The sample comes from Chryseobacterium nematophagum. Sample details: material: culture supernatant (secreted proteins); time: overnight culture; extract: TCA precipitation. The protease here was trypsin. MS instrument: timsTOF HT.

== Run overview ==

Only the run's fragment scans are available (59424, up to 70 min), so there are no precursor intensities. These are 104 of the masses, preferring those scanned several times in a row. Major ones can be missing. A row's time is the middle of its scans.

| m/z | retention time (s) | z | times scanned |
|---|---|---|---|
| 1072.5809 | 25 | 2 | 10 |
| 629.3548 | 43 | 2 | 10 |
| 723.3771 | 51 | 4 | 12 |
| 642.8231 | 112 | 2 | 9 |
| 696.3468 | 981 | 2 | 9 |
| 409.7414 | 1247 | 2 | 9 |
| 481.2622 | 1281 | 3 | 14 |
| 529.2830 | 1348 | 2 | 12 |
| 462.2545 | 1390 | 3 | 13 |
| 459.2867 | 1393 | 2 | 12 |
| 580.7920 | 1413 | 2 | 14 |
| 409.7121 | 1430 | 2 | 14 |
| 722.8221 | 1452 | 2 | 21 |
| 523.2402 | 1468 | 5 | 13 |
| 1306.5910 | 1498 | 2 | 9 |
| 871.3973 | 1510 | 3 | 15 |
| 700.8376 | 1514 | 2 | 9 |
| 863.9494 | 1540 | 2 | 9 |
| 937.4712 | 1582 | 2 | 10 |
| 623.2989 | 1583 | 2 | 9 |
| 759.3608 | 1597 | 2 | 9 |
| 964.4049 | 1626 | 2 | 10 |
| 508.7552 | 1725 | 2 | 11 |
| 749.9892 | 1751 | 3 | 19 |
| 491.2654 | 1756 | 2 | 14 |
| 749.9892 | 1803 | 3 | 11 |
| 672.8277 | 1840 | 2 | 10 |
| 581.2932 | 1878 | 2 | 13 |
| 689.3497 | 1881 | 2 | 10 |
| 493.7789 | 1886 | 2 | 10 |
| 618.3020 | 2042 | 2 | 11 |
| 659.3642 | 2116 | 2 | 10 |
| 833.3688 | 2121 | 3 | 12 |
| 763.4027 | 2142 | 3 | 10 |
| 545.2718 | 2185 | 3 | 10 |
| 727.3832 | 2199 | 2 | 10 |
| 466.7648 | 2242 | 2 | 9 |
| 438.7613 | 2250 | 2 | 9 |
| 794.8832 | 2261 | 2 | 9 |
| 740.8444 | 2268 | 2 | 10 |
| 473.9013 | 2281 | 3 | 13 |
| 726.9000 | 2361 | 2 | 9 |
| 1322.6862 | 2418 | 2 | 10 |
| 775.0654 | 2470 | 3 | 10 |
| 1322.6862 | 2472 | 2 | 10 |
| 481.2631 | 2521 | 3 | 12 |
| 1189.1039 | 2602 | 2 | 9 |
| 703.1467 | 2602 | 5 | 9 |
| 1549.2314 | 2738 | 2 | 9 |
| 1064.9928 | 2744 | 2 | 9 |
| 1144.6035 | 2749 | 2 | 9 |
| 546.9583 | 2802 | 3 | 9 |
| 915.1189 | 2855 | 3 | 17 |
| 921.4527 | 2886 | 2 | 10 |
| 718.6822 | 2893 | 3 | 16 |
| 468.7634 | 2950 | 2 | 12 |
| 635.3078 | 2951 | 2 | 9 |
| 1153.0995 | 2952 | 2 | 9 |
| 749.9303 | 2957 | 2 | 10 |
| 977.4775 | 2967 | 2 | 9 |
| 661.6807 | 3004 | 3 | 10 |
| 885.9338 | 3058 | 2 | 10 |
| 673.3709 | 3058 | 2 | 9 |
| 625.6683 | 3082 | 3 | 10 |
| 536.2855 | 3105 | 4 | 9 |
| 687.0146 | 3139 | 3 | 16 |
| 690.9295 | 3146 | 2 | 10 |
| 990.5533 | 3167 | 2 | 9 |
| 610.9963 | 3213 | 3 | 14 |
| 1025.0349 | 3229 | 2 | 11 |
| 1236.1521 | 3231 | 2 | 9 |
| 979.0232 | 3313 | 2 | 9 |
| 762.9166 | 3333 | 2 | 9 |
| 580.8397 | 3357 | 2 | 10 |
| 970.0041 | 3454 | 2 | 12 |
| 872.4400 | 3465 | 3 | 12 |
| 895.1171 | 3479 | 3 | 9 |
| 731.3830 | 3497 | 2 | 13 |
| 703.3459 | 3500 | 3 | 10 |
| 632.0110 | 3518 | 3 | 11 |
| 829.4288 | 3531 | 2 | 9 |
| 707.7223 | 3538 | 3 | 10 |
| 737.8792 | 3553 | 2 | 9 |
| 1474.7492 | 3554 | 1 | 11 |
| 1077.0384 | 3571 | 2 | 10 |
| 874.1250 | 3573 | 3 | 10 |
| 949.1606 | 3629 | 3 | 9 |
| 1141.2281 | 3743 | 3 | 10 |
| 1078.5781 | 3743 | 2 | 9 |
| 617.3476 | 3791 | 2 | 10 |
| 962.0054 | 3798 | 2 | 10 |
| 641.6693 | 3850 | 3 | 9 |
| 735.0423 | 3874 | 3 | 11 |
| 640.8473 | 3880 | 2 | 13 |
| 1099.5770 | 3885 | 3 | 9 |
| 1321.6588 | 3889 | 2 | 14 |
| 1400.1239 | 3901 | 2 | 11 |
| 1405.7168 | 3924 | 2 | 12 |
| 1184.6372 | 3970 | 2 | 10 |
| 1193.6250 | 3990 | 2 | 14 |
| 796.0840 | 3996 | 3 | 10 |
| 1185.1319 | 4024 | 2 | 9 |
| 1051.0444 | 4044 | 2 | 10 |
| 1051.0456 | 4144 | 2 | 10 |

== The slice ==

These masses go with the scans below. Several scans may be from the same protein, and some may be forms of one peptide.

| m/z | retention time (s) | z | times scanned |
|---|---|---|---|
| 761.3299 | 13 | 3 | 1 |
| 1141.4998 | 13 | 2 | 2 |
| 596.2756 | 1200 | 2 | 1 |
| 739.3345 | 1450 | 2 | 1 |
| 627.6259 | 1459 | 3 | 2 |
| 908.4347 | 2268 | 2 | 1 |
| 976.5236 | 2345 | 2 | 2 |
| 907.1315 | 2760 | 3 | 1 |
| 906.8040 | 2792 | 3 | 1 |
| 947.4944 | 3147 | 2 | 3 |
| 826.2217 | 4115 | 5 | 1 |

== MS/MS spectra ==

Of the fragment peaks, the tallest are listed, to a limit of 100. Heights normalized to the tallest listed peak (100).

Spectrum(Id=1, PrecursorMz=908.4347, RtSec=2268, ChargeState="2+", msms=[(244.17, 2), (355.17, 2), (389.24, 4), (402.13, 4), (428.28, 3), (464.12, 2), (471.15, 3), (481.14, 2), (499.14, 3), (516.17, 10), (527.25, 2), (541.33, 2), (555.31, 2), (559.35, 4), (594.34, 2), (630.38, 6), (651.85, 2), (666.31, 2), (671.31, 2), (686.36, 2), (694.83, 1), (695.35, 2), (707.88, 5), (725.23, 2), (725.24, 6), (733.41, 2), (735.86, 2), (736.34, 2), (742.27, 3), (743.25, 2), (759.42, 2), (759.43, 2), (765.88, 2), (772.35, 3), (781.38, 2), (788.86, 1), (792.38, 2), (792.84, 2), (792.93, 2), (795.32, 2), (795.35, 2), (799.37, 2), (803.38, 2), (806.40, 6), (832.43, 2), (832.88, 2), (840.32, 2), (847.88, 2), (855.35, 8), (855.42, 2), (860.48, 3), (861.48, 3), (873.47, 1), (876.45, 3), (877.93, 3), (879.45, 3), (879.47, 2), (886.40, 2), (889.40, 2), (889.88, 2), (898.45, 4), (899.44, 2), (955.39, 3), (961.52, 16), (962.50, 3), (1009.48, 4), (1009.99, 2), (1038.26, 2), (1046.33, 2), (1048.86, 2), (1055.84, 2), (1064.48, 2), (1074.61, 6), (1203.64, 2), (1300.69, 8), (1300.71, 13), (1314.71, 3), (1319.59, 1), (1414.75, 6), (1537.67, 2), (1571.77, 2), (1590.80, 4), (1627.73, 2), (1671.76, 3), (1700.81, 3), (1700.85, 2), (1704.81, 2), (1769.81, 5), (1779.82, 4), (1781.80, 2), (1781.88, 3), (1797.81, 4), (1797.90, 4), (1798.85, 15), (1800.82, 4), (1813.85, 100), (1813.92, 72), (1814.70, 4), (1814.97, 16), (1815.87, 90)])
Matched peaks: p 1815.87 | y9 961.52 | y12 1300.71 | b5 516.17 | b8 855.35 | y6 630.38 | y13 1414.75 | b7-17 725.24 | y10 1074.61 | y13^2 707.88 | b4 402.13 | y3 389.24 | y5 559.35 | b5-17 499.14 | y8 860.48 | b7 742.27 | y11 1203.64 | y16 1700.85 | y5-18 541.33 | y7 759.42 | p-18^2 899.44
Possible sequences: {"DGNDNPEITTEAGLIEK": "99%"}

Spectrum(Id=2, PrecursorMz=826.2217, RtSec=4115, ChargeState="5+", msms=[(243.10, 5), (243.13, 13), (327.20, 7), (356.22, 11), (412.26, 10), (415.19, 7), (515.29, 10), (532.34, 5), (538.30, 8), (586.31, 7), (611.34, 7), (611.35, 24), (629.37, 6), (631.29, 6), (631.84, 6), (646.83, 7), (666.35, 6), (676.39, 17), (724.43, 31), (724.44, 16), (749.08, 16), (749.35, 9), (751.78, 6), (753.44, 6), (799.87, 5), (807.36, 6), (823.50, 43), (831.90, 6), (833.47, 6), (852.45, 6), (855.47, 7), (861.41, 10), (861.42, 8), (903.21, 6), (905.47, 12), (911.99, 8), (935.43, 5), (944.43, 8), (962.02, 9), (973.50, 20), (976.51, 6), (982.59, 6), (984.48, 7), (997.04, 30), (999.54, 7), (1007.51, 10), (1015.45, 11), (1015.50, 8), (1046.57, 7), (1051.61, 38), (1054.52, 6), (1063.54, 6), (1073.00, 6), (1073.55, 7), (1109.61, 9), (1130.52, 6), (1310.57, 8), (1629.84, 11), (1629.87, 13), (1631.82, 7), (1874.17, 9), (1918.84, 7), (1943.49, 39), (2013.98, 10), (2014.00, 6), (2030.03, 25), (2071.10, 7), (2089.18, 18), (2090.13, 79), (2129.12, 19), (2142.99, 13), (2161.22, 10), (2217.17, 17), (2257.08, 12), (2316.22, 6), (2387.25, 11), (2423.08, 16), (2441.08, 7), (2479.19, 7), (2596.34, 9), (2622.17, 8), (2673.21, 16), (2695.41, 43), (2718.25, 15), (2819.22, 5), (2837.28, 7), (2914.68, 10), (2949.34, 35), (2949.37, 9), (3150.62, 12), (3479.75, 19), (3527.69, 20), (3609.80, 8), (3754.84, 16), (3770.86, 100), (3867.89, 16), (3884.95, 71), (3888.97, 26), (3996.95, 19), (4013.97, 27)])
Matched peaks: y33 3884.95 | y7 823.50 | y9 1051.61 | y6 724.43 | y18^2 997.04 | y34 4013.97 | y5 611.35 | y34-17 3996.95 | y30 3479.75 | y13^2 676.39 | y33-17 3867.89 | y32-17 3754.84 | b2 243.13 | y27 3150.62 | b3 356.22 | y15 1629.84 | y7^2 412.26
Possible sequences: {"IEIYETNNHTYLFMDIHHIIYDGGSVDIVLHDLVK": "90%"}

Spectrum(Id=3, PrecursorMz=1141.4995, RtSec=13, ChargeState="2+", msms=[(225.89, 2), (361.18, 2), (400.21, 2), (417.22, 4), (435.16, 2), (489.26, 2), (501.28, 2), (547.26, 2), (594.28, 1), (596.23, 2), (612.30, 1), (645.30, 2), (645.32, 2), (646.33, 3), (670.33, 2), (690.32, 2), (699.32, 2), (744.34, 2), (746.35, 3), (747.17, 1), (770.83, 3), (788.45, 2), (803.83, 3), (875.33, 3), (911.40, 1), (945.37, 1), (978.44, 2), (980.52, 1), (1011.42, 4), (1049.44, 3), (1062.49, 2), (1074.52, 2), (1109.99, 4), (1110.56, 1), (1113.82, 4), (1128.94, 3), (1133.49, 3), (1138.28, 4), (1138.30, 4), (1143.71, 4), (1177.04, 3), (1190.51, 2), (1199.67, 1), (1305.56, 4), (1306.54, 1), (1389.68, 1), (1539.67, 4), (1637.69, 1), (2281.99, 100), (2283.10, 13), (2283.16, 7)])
Matched peaks: p 2281.99 | b4 417.22 | y12 1539.67 | y10 1305.56 | y6 746.35 | y16^2 1049.44 | y9 1190.51 | y5 645.30 | y3 361.18 | b13 1637.69
Possible sequences: {"ALMTYYFSDEWETHFDAR": "90%"}

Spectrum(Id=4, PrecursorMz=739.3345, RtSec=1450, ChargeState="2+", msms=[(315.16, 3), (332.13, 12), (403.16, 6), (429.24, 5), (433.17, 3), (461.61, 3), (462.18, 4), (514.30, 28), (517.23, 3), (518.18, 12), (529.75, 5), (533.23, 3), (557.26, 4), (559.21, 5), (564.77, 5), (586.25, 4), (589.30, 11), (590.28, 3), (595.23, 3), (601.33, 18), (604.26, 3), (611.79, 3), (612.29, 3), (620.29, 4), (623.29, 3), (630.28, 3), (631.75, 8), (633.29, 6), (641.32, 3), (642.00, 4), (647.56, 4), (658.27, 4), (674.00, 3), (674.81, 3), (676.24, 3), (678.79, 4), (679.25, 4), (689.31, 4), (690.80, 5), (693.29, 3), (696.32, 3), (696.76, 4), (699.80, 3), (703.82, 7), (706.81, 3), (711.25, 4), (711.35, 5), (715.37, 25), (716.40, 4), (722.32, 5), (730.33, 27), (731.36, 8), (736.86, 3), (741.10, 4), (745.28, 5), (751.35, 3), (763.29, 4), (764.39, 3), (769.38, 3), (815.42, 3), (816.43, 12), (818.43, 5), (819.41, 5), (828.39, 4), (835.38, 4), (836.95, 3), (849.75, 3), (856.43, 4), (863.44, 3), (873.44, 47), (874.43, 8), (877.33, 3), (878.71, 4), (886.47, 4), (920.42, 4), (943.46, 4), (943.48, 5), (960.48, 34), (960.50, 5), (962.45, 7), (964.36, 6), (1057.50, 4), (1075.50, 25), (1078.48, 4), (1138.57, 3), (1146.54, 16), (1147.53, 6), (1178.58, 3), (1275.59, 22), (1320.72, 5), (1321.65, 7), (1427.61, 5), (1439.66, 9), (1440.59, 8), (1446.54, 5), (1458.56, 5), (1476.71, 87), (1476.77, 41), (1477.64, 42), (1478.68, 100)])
Matched peaks: y8 873.44 | y9 960.48 | y4 514.30 | p-18^2 730.33 | y6 715.37 | y10 1075.50 | y12 1275.59 | y5 601.33 | y11 1146.54 | y7 816.43 | b3 332.13 | b5 518.18 | y13^2 703.82 | b4 403.16 | b10 964.36 | y11-18^2 564.77 | y10-17^2 529.75 | b8-18 745.28 | b8 763.29 | y10-18 1057.50 | y9-17 943.46 | y8-17 856.43 | b9 877.33
Possible sequences: {"AMEADSGTNSPELR": "99%"}

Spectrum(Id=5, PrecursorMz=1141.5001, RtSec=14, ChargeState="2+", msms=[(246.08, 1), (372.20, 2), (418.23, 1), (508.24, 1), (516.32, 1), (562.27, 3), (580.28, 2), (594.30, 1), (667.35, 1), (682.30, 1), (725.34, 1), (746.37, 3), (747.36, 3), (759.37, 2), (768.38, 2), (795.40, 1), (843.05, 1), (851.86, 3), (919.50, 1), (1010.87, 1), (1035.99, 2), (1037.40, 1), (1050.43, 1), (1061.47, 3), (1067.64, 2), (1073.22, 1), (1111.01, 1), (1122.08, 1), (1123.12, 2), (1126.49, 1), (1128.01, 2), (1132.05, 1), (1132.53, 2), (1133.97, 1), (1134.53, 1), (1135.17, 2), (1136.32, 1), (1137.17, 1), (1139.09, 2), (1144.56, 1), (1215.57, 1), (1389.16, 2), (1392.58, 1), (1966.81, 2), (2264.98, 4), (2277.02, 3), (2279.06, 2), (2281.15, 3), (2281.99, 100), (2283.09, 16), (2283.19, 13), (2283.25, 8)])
Matched peaks: p 2281.99 | b5-18 562.27 | y13^2 851.86 | y6 746.37 | y8 1061.47 | b5 580.28 | y15 1966.81 | y4 508.24 | b6-18 725.34 | y11 1392.58
Possible sequences: {"ALMTYYFSDEWETHFDAR": "90%"}

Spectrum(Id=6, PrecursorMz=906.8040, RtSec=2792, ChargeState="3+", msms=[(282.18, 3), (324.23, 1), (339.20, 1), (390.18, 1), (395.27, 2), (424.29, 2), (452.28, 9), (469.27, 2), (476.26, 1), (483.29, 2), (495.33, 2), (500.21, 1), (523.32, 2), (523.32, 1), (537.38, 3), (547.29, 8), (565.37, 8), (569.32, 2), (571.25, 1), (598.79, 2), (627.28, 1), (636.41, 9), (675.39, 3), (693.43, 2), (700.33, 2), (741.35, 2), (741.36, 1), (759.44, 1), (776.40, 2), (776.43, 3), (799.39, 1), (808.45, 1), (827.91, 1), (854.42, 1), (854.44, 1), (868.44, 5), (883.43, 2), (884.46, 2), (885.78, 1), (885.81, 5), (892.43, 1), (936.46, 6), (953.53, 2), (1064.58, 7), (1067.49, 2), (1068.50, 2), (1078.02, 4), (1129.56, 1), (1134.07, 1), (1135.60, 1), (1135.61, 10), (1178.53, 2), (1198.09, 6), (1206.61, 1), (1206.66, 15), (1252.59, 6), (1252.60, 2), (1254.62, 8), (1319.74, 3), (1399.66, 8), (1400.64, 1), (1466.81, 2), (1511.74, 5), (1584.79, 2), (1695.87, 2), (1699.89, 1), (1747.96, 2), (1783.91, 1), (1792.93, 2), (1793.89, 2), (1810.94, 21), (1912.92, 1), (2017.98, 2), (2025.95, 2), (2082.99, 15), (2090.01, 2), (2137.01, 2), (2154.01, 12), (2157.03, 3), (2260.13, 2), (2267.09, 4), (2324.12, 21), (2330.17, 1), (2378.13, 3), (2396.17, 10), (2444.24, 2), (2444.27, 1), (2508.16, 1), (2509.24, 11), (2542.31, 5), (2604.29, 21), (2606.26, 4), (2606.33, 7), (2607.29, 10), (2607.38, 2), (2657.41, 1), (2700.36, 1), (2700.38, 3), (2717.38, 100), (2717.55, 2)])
Matched peaks: y22 2324.12 | y19 2082.99 | b13 1206.66 | y20 2154.01 | b12 1135.61 | b7 636.41 | b5 452.28 | y5 547.29 | y12 1399.66 | b6 565.37 | y24^2 1254.62 | b11 1064.58 | y23^2 1198.09 | y11 1252.59 | y8 936.46 | y21 2267.09 | b21-17^2 1078.02 | b14 1319.74 | y6 675.39 | internal-PIA 282.18 | a6 537.38 | y7 776.43 | y23-17 2378.13 | b4 395.27 | b15 1466.81 | y12^2 700.33 | y20-64 2090.01 | y20-17 2137.01 | y5-64 483.29 | y9 1067.49 | y20-18^2 1068.50 | b8 693.43 | a5 424.29 | y18 2025.95 | y24-64 2444.24 | y22-64 2260.13 | y10-17 1178.53 | y16-17^2 883.43 | internal-PIAGIA 523.32 | y15^2 827.91 | internal-PIAG 339.20 | y21^2 1134.07 | b9 808.45 | b3 324.23
Possible sequences: {"IPIAGIAGDQQAALFGQMC(+57.02)TKPGM(+15.99)VK": "98%"}

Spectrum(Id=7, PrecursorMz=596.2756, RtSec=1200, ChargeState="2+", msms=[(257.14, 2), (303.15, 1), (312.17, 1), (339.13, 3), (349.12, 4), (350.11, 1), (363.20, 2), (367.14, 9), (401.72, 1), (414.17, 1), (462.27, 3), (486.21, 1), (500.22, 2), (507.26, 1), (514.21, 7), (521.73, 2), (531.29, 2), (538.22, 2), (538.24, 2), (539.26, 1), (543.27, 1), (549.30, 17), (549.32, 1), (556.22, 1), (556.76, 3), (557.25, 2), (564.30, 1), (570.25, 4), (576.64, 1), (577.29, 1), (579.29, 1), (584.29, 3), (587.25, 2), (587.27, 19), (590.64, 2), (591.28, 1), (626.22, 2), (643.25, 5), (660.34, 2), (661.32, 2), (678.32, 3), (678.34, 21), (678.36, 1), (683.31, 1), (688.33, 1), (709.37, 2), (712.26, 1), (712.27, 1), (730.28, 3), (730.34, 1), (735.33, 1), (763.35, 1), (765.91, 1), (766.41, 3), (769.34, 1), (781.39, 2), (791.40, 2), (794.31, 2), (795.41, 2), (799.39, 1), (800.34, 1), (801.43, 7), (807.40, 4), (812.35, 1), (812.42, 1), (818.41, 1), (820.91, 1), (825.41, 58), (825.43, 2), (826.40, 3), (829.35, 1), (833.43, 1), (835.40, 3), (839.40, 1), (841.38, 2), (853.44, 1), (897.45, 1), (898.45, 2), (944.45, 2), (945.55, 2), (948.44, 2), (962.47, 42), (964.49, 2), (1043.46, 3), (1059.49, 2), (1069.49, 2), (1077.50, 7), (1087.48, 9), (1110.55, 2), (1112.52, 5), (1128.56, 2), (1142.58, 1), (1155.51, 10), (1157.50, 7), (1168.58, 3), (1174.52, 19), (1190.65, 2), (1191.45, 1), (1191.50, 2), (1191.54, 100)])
Matched peaks: p 1191.54 | y7 825.41 | y8 962.47 | y6 678.34 | p-18^2 587.27 | y5 549.30 | b3 367.14 | y9 1077.50 | b4 514.21 | b5 643.25 | b3-18 349.12 | y7-18 807.40 | b6 730.28 | y4 462.27 | a3 339.13 | y6-18 660.34 | y9-18 1059.49 | y3 363.20 | b5-17 626.22 | y6-17 661.32 | y8-18 944.45 | y5-18 531.29 | b3-17 350.11 | b6-18 712.27 | y9^2 539.26 | b7 829.35 | a4 486.21
Possible sequences: {"NDHFESVTSR": "99%"}

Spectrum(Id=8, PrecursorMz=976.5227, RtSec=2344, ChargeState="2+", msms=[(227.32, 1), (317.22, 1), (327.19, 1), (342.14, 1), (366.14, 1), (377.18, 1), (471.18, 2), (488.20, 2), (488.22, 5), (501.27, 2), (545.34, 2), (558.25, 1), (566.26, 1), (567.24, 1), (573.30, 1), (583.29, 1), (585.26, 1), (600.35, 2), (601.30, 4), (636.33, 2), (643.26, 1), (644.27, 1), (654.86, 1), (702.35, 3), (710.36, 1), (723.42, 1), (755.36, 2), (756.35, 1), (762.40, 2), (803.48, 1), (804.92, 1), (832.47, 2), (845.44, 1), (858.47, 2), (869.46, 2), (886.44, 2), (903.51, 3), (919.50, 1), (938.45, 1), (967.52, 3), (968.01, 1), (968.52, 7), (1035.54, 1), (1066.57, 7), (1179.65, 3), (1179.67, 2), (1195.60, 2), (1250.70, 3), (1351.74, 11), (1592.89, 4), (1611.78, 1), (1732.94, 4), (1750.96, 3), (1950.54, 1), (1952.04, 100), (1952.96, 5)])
Matched peaks: p 1952.04 | y12 1351.74 | y9 1066.57 | b5 488.22 | y16-18 1732.94 | y14 1592.89 | b6 601.30 | y8 903.51 | b7 702.35 | y11 1250.70 | y16 1750.96 | p-18^2 967.52 | y15^2 832.47 | b5-17 471.18 | y10 1179.67 | y5 545.34 | b8-18 755.36 | b8-17 756.35 | y17^2 919.50 | b4-18 342.14 | p-17^2 968.01 | y3 317.22 | a6 573.30 | b6-18 583.29
Possible sequences: {"NSSAQITALYTKEDLIGK": "99%"}

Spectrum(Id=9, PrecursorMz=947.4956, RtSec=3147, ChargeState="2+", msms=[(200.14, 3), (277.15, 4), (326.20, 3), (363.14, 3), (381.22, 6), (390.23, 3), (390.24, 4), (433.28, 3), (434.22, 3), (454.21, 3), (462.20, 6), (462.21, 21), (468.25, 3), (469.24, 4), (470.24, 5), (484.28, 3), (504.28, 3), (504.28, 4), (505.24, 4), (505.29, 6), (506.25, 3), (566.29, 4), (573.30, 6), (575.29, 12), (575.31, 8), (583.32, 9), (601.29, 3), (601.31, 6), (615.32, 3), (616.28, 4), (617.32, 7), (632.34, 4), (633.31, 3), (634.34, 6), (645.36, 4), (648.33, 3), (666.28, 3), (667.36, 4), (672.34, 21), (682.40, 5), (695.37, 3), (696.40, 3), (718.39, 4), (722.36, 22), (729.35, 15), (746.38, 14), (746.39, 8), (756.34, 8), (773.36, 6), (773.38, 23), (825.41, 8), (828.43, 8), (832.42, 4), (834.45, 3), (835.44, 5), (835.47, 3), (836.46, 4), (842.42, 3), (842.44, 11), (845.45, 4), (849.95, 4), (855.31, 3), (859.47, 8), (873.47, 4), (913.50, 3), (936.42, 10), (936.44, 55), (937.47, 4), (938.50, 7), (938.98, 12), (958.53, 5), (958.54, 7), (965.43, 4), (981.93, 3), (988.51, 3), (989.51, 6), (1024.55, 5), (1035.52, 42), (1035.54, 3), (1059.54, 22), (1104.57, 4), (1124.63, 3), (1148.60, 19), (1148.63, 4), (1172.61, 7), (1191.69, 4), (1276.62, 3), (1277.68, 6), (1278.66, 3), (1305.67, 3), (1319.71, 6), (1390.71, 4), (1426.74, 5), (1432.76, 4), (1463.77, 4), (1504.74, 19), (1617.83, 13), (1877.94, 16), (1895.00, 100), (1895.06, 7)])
Matched peaks: y8 936.44 | y9 1035.52 | y7 773.38 | y6 672.34 | y10 1148.60 | y13 1504.74 | b6-17 729.35 | b6 746.38 | y14 1617.83 | p-17^2 938.98 | b7-17 842.44 | b7 859.47 | b8 958.54 | p-18^2 938.50 | y3 381.22 | internal-LNNQ 470.24 | b12 1426.74 | b2 277.15 | y12 1390.71 | b9-17 1104.57 | b3 390.24 | y10-17^2 566.29 | b4 504.28 | a6 718.39 | y4 468.25 | y5 615.32 | b5-17 601.29
Possible sequences: {"YILNNQIVYTGFSSFK": "99%"}

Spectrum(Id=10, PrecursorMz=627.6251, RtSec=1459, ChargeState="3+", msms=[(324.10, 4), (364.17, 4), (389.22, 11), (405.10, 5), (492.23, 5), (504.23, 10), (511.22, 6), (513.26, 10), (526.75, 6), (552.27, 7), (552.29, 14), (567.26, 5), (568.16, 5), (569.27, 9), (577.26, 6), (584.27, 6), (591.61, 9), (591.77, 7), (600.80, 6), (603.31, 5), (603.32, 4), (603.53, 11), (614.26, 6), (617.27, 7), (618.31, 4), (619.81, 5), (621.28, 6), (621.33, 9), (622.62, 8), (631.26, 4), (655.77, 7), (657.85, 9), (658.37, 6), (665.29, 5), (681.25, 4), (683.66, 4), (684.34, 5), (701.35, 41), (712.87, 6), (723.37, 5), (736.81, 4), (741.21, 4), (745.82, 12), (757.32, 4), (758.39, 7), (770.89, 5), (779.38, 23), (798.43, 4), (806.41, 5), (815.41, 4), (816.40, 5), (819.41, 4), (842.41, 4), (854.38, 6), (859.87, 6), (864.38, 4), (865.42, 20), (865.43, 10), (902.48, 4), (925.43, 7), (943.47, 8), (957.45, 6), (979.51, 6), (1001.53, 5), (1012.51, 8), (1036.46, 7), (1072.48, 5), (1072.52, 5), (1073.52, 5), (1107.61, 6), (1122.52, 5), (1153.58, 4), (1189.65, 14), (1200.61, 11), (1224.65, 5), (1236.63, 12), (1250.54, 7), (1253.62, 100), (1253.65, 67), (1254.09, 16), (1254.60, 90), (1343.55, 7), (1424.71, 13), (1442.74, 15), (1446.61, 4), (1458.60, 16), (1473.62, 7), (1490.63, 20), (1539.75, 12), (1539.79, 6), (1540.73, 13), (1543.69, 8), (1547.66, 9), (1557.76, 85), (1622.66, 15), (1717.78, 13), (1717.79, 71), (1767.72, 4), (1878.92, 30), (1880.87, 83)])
Matched peaks: y13 1557.76 | y14 1717.79 | y13^2 779.38 | b12 1490.63 | y12 1442.74 | y12-18 1424.71 | y13-17 1540.73 | b12^2 745.82 | y13-18 1539.75 | y10 1200.61 | y5 621.33 | y8 943.47 | y6 758.39 | b11-18 1343.55 | b12-17 1473.62 | y12-18^2 712.87 | y10^2 600.80 | b4 568.16 | y9+i 1073.52 | y9 1072.52 | b2 324.10 | b5 681.25 | b12-18^2 736.81 | y7 815.41 | y5-18 603.32
Possible sequences: {"YC(+57.02)DELKEQGHTEMIK": "99%"}

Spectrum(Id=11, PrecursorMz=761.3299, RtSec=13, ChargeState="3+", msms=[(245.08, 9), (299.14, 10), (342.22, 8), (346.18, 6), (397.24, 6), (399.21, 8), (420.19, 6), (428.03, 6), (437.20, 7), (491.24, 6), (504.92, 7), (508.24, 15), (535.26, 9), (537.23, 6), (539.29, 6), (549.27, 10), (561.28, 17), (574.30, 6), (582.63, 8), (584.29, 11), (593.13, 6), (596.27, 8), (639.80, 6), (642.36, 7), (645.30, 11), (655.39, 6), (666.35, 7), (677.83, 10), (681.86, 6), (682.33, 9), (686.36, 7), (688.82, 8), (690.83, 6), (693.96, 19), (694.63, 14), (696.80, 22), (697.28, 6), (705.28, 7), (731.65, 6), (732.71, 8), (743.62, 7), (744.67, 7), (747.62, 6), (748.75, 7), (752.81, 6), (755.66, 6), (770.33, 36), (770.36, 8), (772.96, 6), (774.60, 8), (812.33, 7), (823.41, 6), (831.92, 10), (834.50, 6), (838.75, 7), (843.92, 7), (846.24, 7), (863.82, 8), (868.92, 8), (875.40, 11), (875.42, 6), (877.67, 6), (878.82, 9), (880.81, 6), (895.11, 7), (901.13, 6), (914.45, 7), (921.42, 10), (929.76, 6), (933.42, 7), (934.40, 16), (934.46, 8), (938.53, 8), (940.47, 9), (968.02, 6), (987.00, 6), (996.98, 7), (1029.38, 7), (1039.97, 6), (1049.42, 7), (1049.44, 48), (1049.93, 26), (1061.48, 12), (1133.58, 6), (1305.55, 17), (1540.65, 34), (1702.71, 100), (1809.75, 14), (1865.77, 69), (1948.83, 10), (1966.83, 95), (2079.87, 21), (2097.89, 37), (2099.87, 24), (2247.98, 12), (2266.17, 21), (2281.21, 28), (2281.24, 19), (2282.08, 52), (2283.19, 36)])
Same neutral mass as scan 3, at another charge and at about the same time. The peaks in common include that scan's y5, y10 and y16^2.
Matched peaks: y13 1702.71 | y15 1966.83 | y14 1865.77 | y16^2 1049.44 | y16 2097.89 | y12^2 770.33 | y11^2 696.80 | y16-18 2079.87 | y10 1305.55 | y4 508.24 | y8 1061.48 | y7 875.40 | y5 645.30 | y15-18 1948.83 | b4-18 399.21 | p-17^3 755.66
Possible sequences: {"ALMTYYFSDEWETHFDAR": "99%"}

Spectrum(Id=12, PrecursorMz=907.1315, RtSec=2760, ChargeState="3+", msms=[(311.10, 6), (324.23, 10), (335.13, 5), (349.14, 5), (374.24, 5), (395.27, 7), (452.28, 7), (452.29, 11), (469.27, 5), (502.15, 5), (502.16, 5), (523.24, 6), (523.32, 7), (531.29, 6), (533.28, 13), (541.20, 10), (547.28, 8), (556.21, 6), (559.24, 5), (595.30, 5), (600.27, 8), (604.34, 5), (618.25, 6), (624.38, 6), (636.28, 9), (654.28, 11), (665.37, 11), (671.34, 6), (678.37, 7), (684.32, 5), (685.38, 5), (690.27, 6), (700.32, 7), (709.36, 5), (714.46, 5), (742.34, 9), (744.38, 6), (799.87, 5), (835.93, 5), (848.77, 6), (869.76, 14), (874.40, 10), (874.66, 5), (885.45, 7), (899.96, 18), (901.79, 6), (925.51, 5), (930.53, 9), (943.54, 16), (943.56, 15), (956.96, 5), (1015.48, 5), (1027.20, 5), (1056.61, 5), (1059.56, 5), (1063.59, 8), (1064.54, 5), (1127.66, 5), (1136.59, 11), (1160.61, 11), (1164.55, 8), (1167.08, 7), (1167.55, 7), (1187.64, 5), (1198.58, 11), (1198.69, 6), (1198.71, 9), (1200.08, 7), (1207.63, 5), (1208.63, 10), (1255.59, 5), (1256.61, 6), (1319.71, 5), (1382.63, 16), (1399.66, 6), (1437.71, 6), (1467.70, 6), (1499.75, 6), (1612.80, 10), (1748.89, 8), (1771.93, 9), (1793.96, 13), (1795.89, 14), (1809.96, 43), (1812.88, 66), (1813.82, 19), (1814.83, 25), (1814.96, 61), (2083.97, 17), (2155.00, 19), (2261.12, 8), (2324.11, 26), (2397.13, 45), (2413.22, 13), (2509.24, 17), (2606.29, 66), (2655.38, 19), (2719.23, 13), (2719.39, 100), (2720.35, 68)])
Matched peaks: y25 2606.29 | y20 2155.00 | y24 2509.24 | y19 2083.97 | y12-17 1382.63 | b12 1136.59 | y23^2 1198.58 | b3 324.23 | y22-64 2261.12 | b5 452.28 | b4 395.27 | y12^2 700.32 | y5 531.29 | y12 1399.66 | b13 1207.63
Possible sequences: {"IPIAGIAGDQQ(+0.98)AALFGQM(+15.99)C(+57.02)TKPGMVK": "45%", "IPIAGIAGDQ(+0.98)QAALFGQM(+15.99)C(+57.02)TKPGMVK": "40%", "something else": "15%"}
These differ only in where the modification sits.

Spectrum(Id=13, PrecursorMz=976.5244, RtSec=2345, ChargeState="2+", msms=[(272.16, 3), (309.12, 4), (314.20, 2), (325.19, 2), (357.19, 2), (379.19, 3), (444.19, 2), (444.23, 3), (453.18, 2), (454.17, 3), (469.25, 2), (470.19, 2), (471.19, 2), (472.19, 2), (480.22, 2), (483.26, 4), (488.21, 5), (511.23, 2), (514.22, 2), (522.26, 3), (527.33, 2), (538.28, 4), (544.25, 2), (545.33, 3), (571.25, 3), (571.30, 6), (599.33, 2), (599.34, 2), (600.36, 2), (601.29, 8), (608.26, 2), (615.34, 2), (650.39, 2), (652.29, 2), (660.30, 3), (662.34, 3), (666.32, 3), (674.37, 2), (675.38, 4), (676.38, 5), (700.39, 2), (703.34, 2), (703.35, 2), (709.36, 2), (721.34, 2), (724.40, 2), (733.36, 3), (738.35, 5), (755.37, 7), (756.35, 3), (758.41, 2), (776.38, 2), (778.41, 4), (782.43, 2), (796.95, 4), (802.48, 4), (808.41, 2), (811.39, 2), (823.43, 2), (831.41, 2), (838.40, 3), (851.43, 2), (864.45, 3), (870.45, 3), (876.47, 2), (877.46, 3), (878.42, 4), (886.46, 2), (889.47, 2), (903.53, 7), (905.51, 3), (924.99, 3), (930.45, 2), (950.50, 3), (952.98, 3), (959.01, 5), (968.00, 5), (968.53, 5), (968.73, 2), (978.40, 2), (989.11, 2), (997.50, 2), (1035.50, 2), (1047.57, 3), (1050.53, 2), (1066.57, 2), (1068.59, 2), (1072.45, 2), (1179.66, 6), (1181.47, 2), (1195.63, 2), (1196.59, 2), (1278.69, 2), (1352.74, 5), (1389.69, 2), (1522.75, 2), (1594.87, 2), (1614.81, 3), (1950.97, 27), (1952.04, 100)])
The same precursor as scan 8 and at about the same time. Recurring here: that scan's b5, b6, y5, y8, y9 and y10.
Matched peaks: p 1952.04 | b6 601.29 | b8-18 755.37 | y8 903.53 | y10 1179.66 | b5 488.21 | y12^2 676.38 | p-17^2 968.00 | y14^2 796.95 | y7 802.48 | y5 545.33 | b8-17 756.35 | b5-18 470.19 | b12 1278.69 | y5-18 527.33 | y9 1066.57 | y6 674.37 | b13-18 1389.69 | b9 886.46 | b14 1522.75 | y13-17^2 724.40
Possible sequences: {"NSSAQITALYTKEDLIGK": "99%"}

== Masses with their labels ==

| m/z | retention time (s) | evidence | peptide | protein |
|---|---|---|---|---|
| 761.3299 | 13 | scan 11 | ALMTYYFSDEWETHFDAR | Amino acid adenylation domain-containing protein (A0A3M7L996) |
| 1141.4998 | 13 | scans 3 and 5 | ALMTYYFSDEWETHFDAR | Amino acid adenylation domain-containing protein (A0A3M7L996) |
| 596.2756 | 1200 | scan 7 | NDHFESVTSR | Uncharacterized protein (A0A3M7TIA7) |
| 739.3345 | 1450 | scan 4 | AMEADSGTNSPELR | glpK |
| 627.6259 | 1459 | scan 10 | YC(+57.02)DELKEQGHTEMIK | glpK |
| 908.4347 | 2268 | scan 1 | DGNDNPEITTEAGLIEK | Uncharacterized protein (A0A3M7TIA7) |
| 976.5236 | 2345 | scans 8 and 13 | NSSAQITALYTKEDLIGK | tRNA-binding protein (A0A3M7LEA5) |
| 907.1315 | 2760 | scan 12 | IPIAGIAGDQQ(+0.98)AALFGQM(+15.99)C(+57.02)TKPGMVK (site uncertain) | glpK |
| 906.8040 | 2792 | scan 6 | IPIAGIAGDQQAALFGQMC(+57.02)TKPGM(+15.99)VK | glpK |
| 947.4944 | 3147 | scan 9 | YILNNQIVYTGFSSFK | Uncharacterized protein (A0A3M7TIA7) |
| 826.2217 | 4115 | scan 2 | IEIYETNNHTYLFMDIHHIIYDGGSVDIVLHDLVK | Amino acid adenylation domain-containing protein (A0A3M7L996) |

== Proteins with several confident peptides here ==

- Scans 1, 7 and 9: 3 peptides of Uncharacterized protein (D1631_15635, A0A3M7TIA7). These scans cover residues 13-28, 48-64 and 127-136 of its 157 residues.
- Scans 2, 3, 5 and 11: 2 peptides of Amino acid adenylation domain-containing protein (D1632_06885, A0A3M7L996). These scans cover residues 1126-1160 and 2103-2120 of its 2434 residues.
- Scans 4, 6, 10 and 12: 3 peptides of Glycerol kinase (glpK, A0A3M7TBV5). These scans cover residues 111-125, 236-261 and 393-406 of its 498 residues.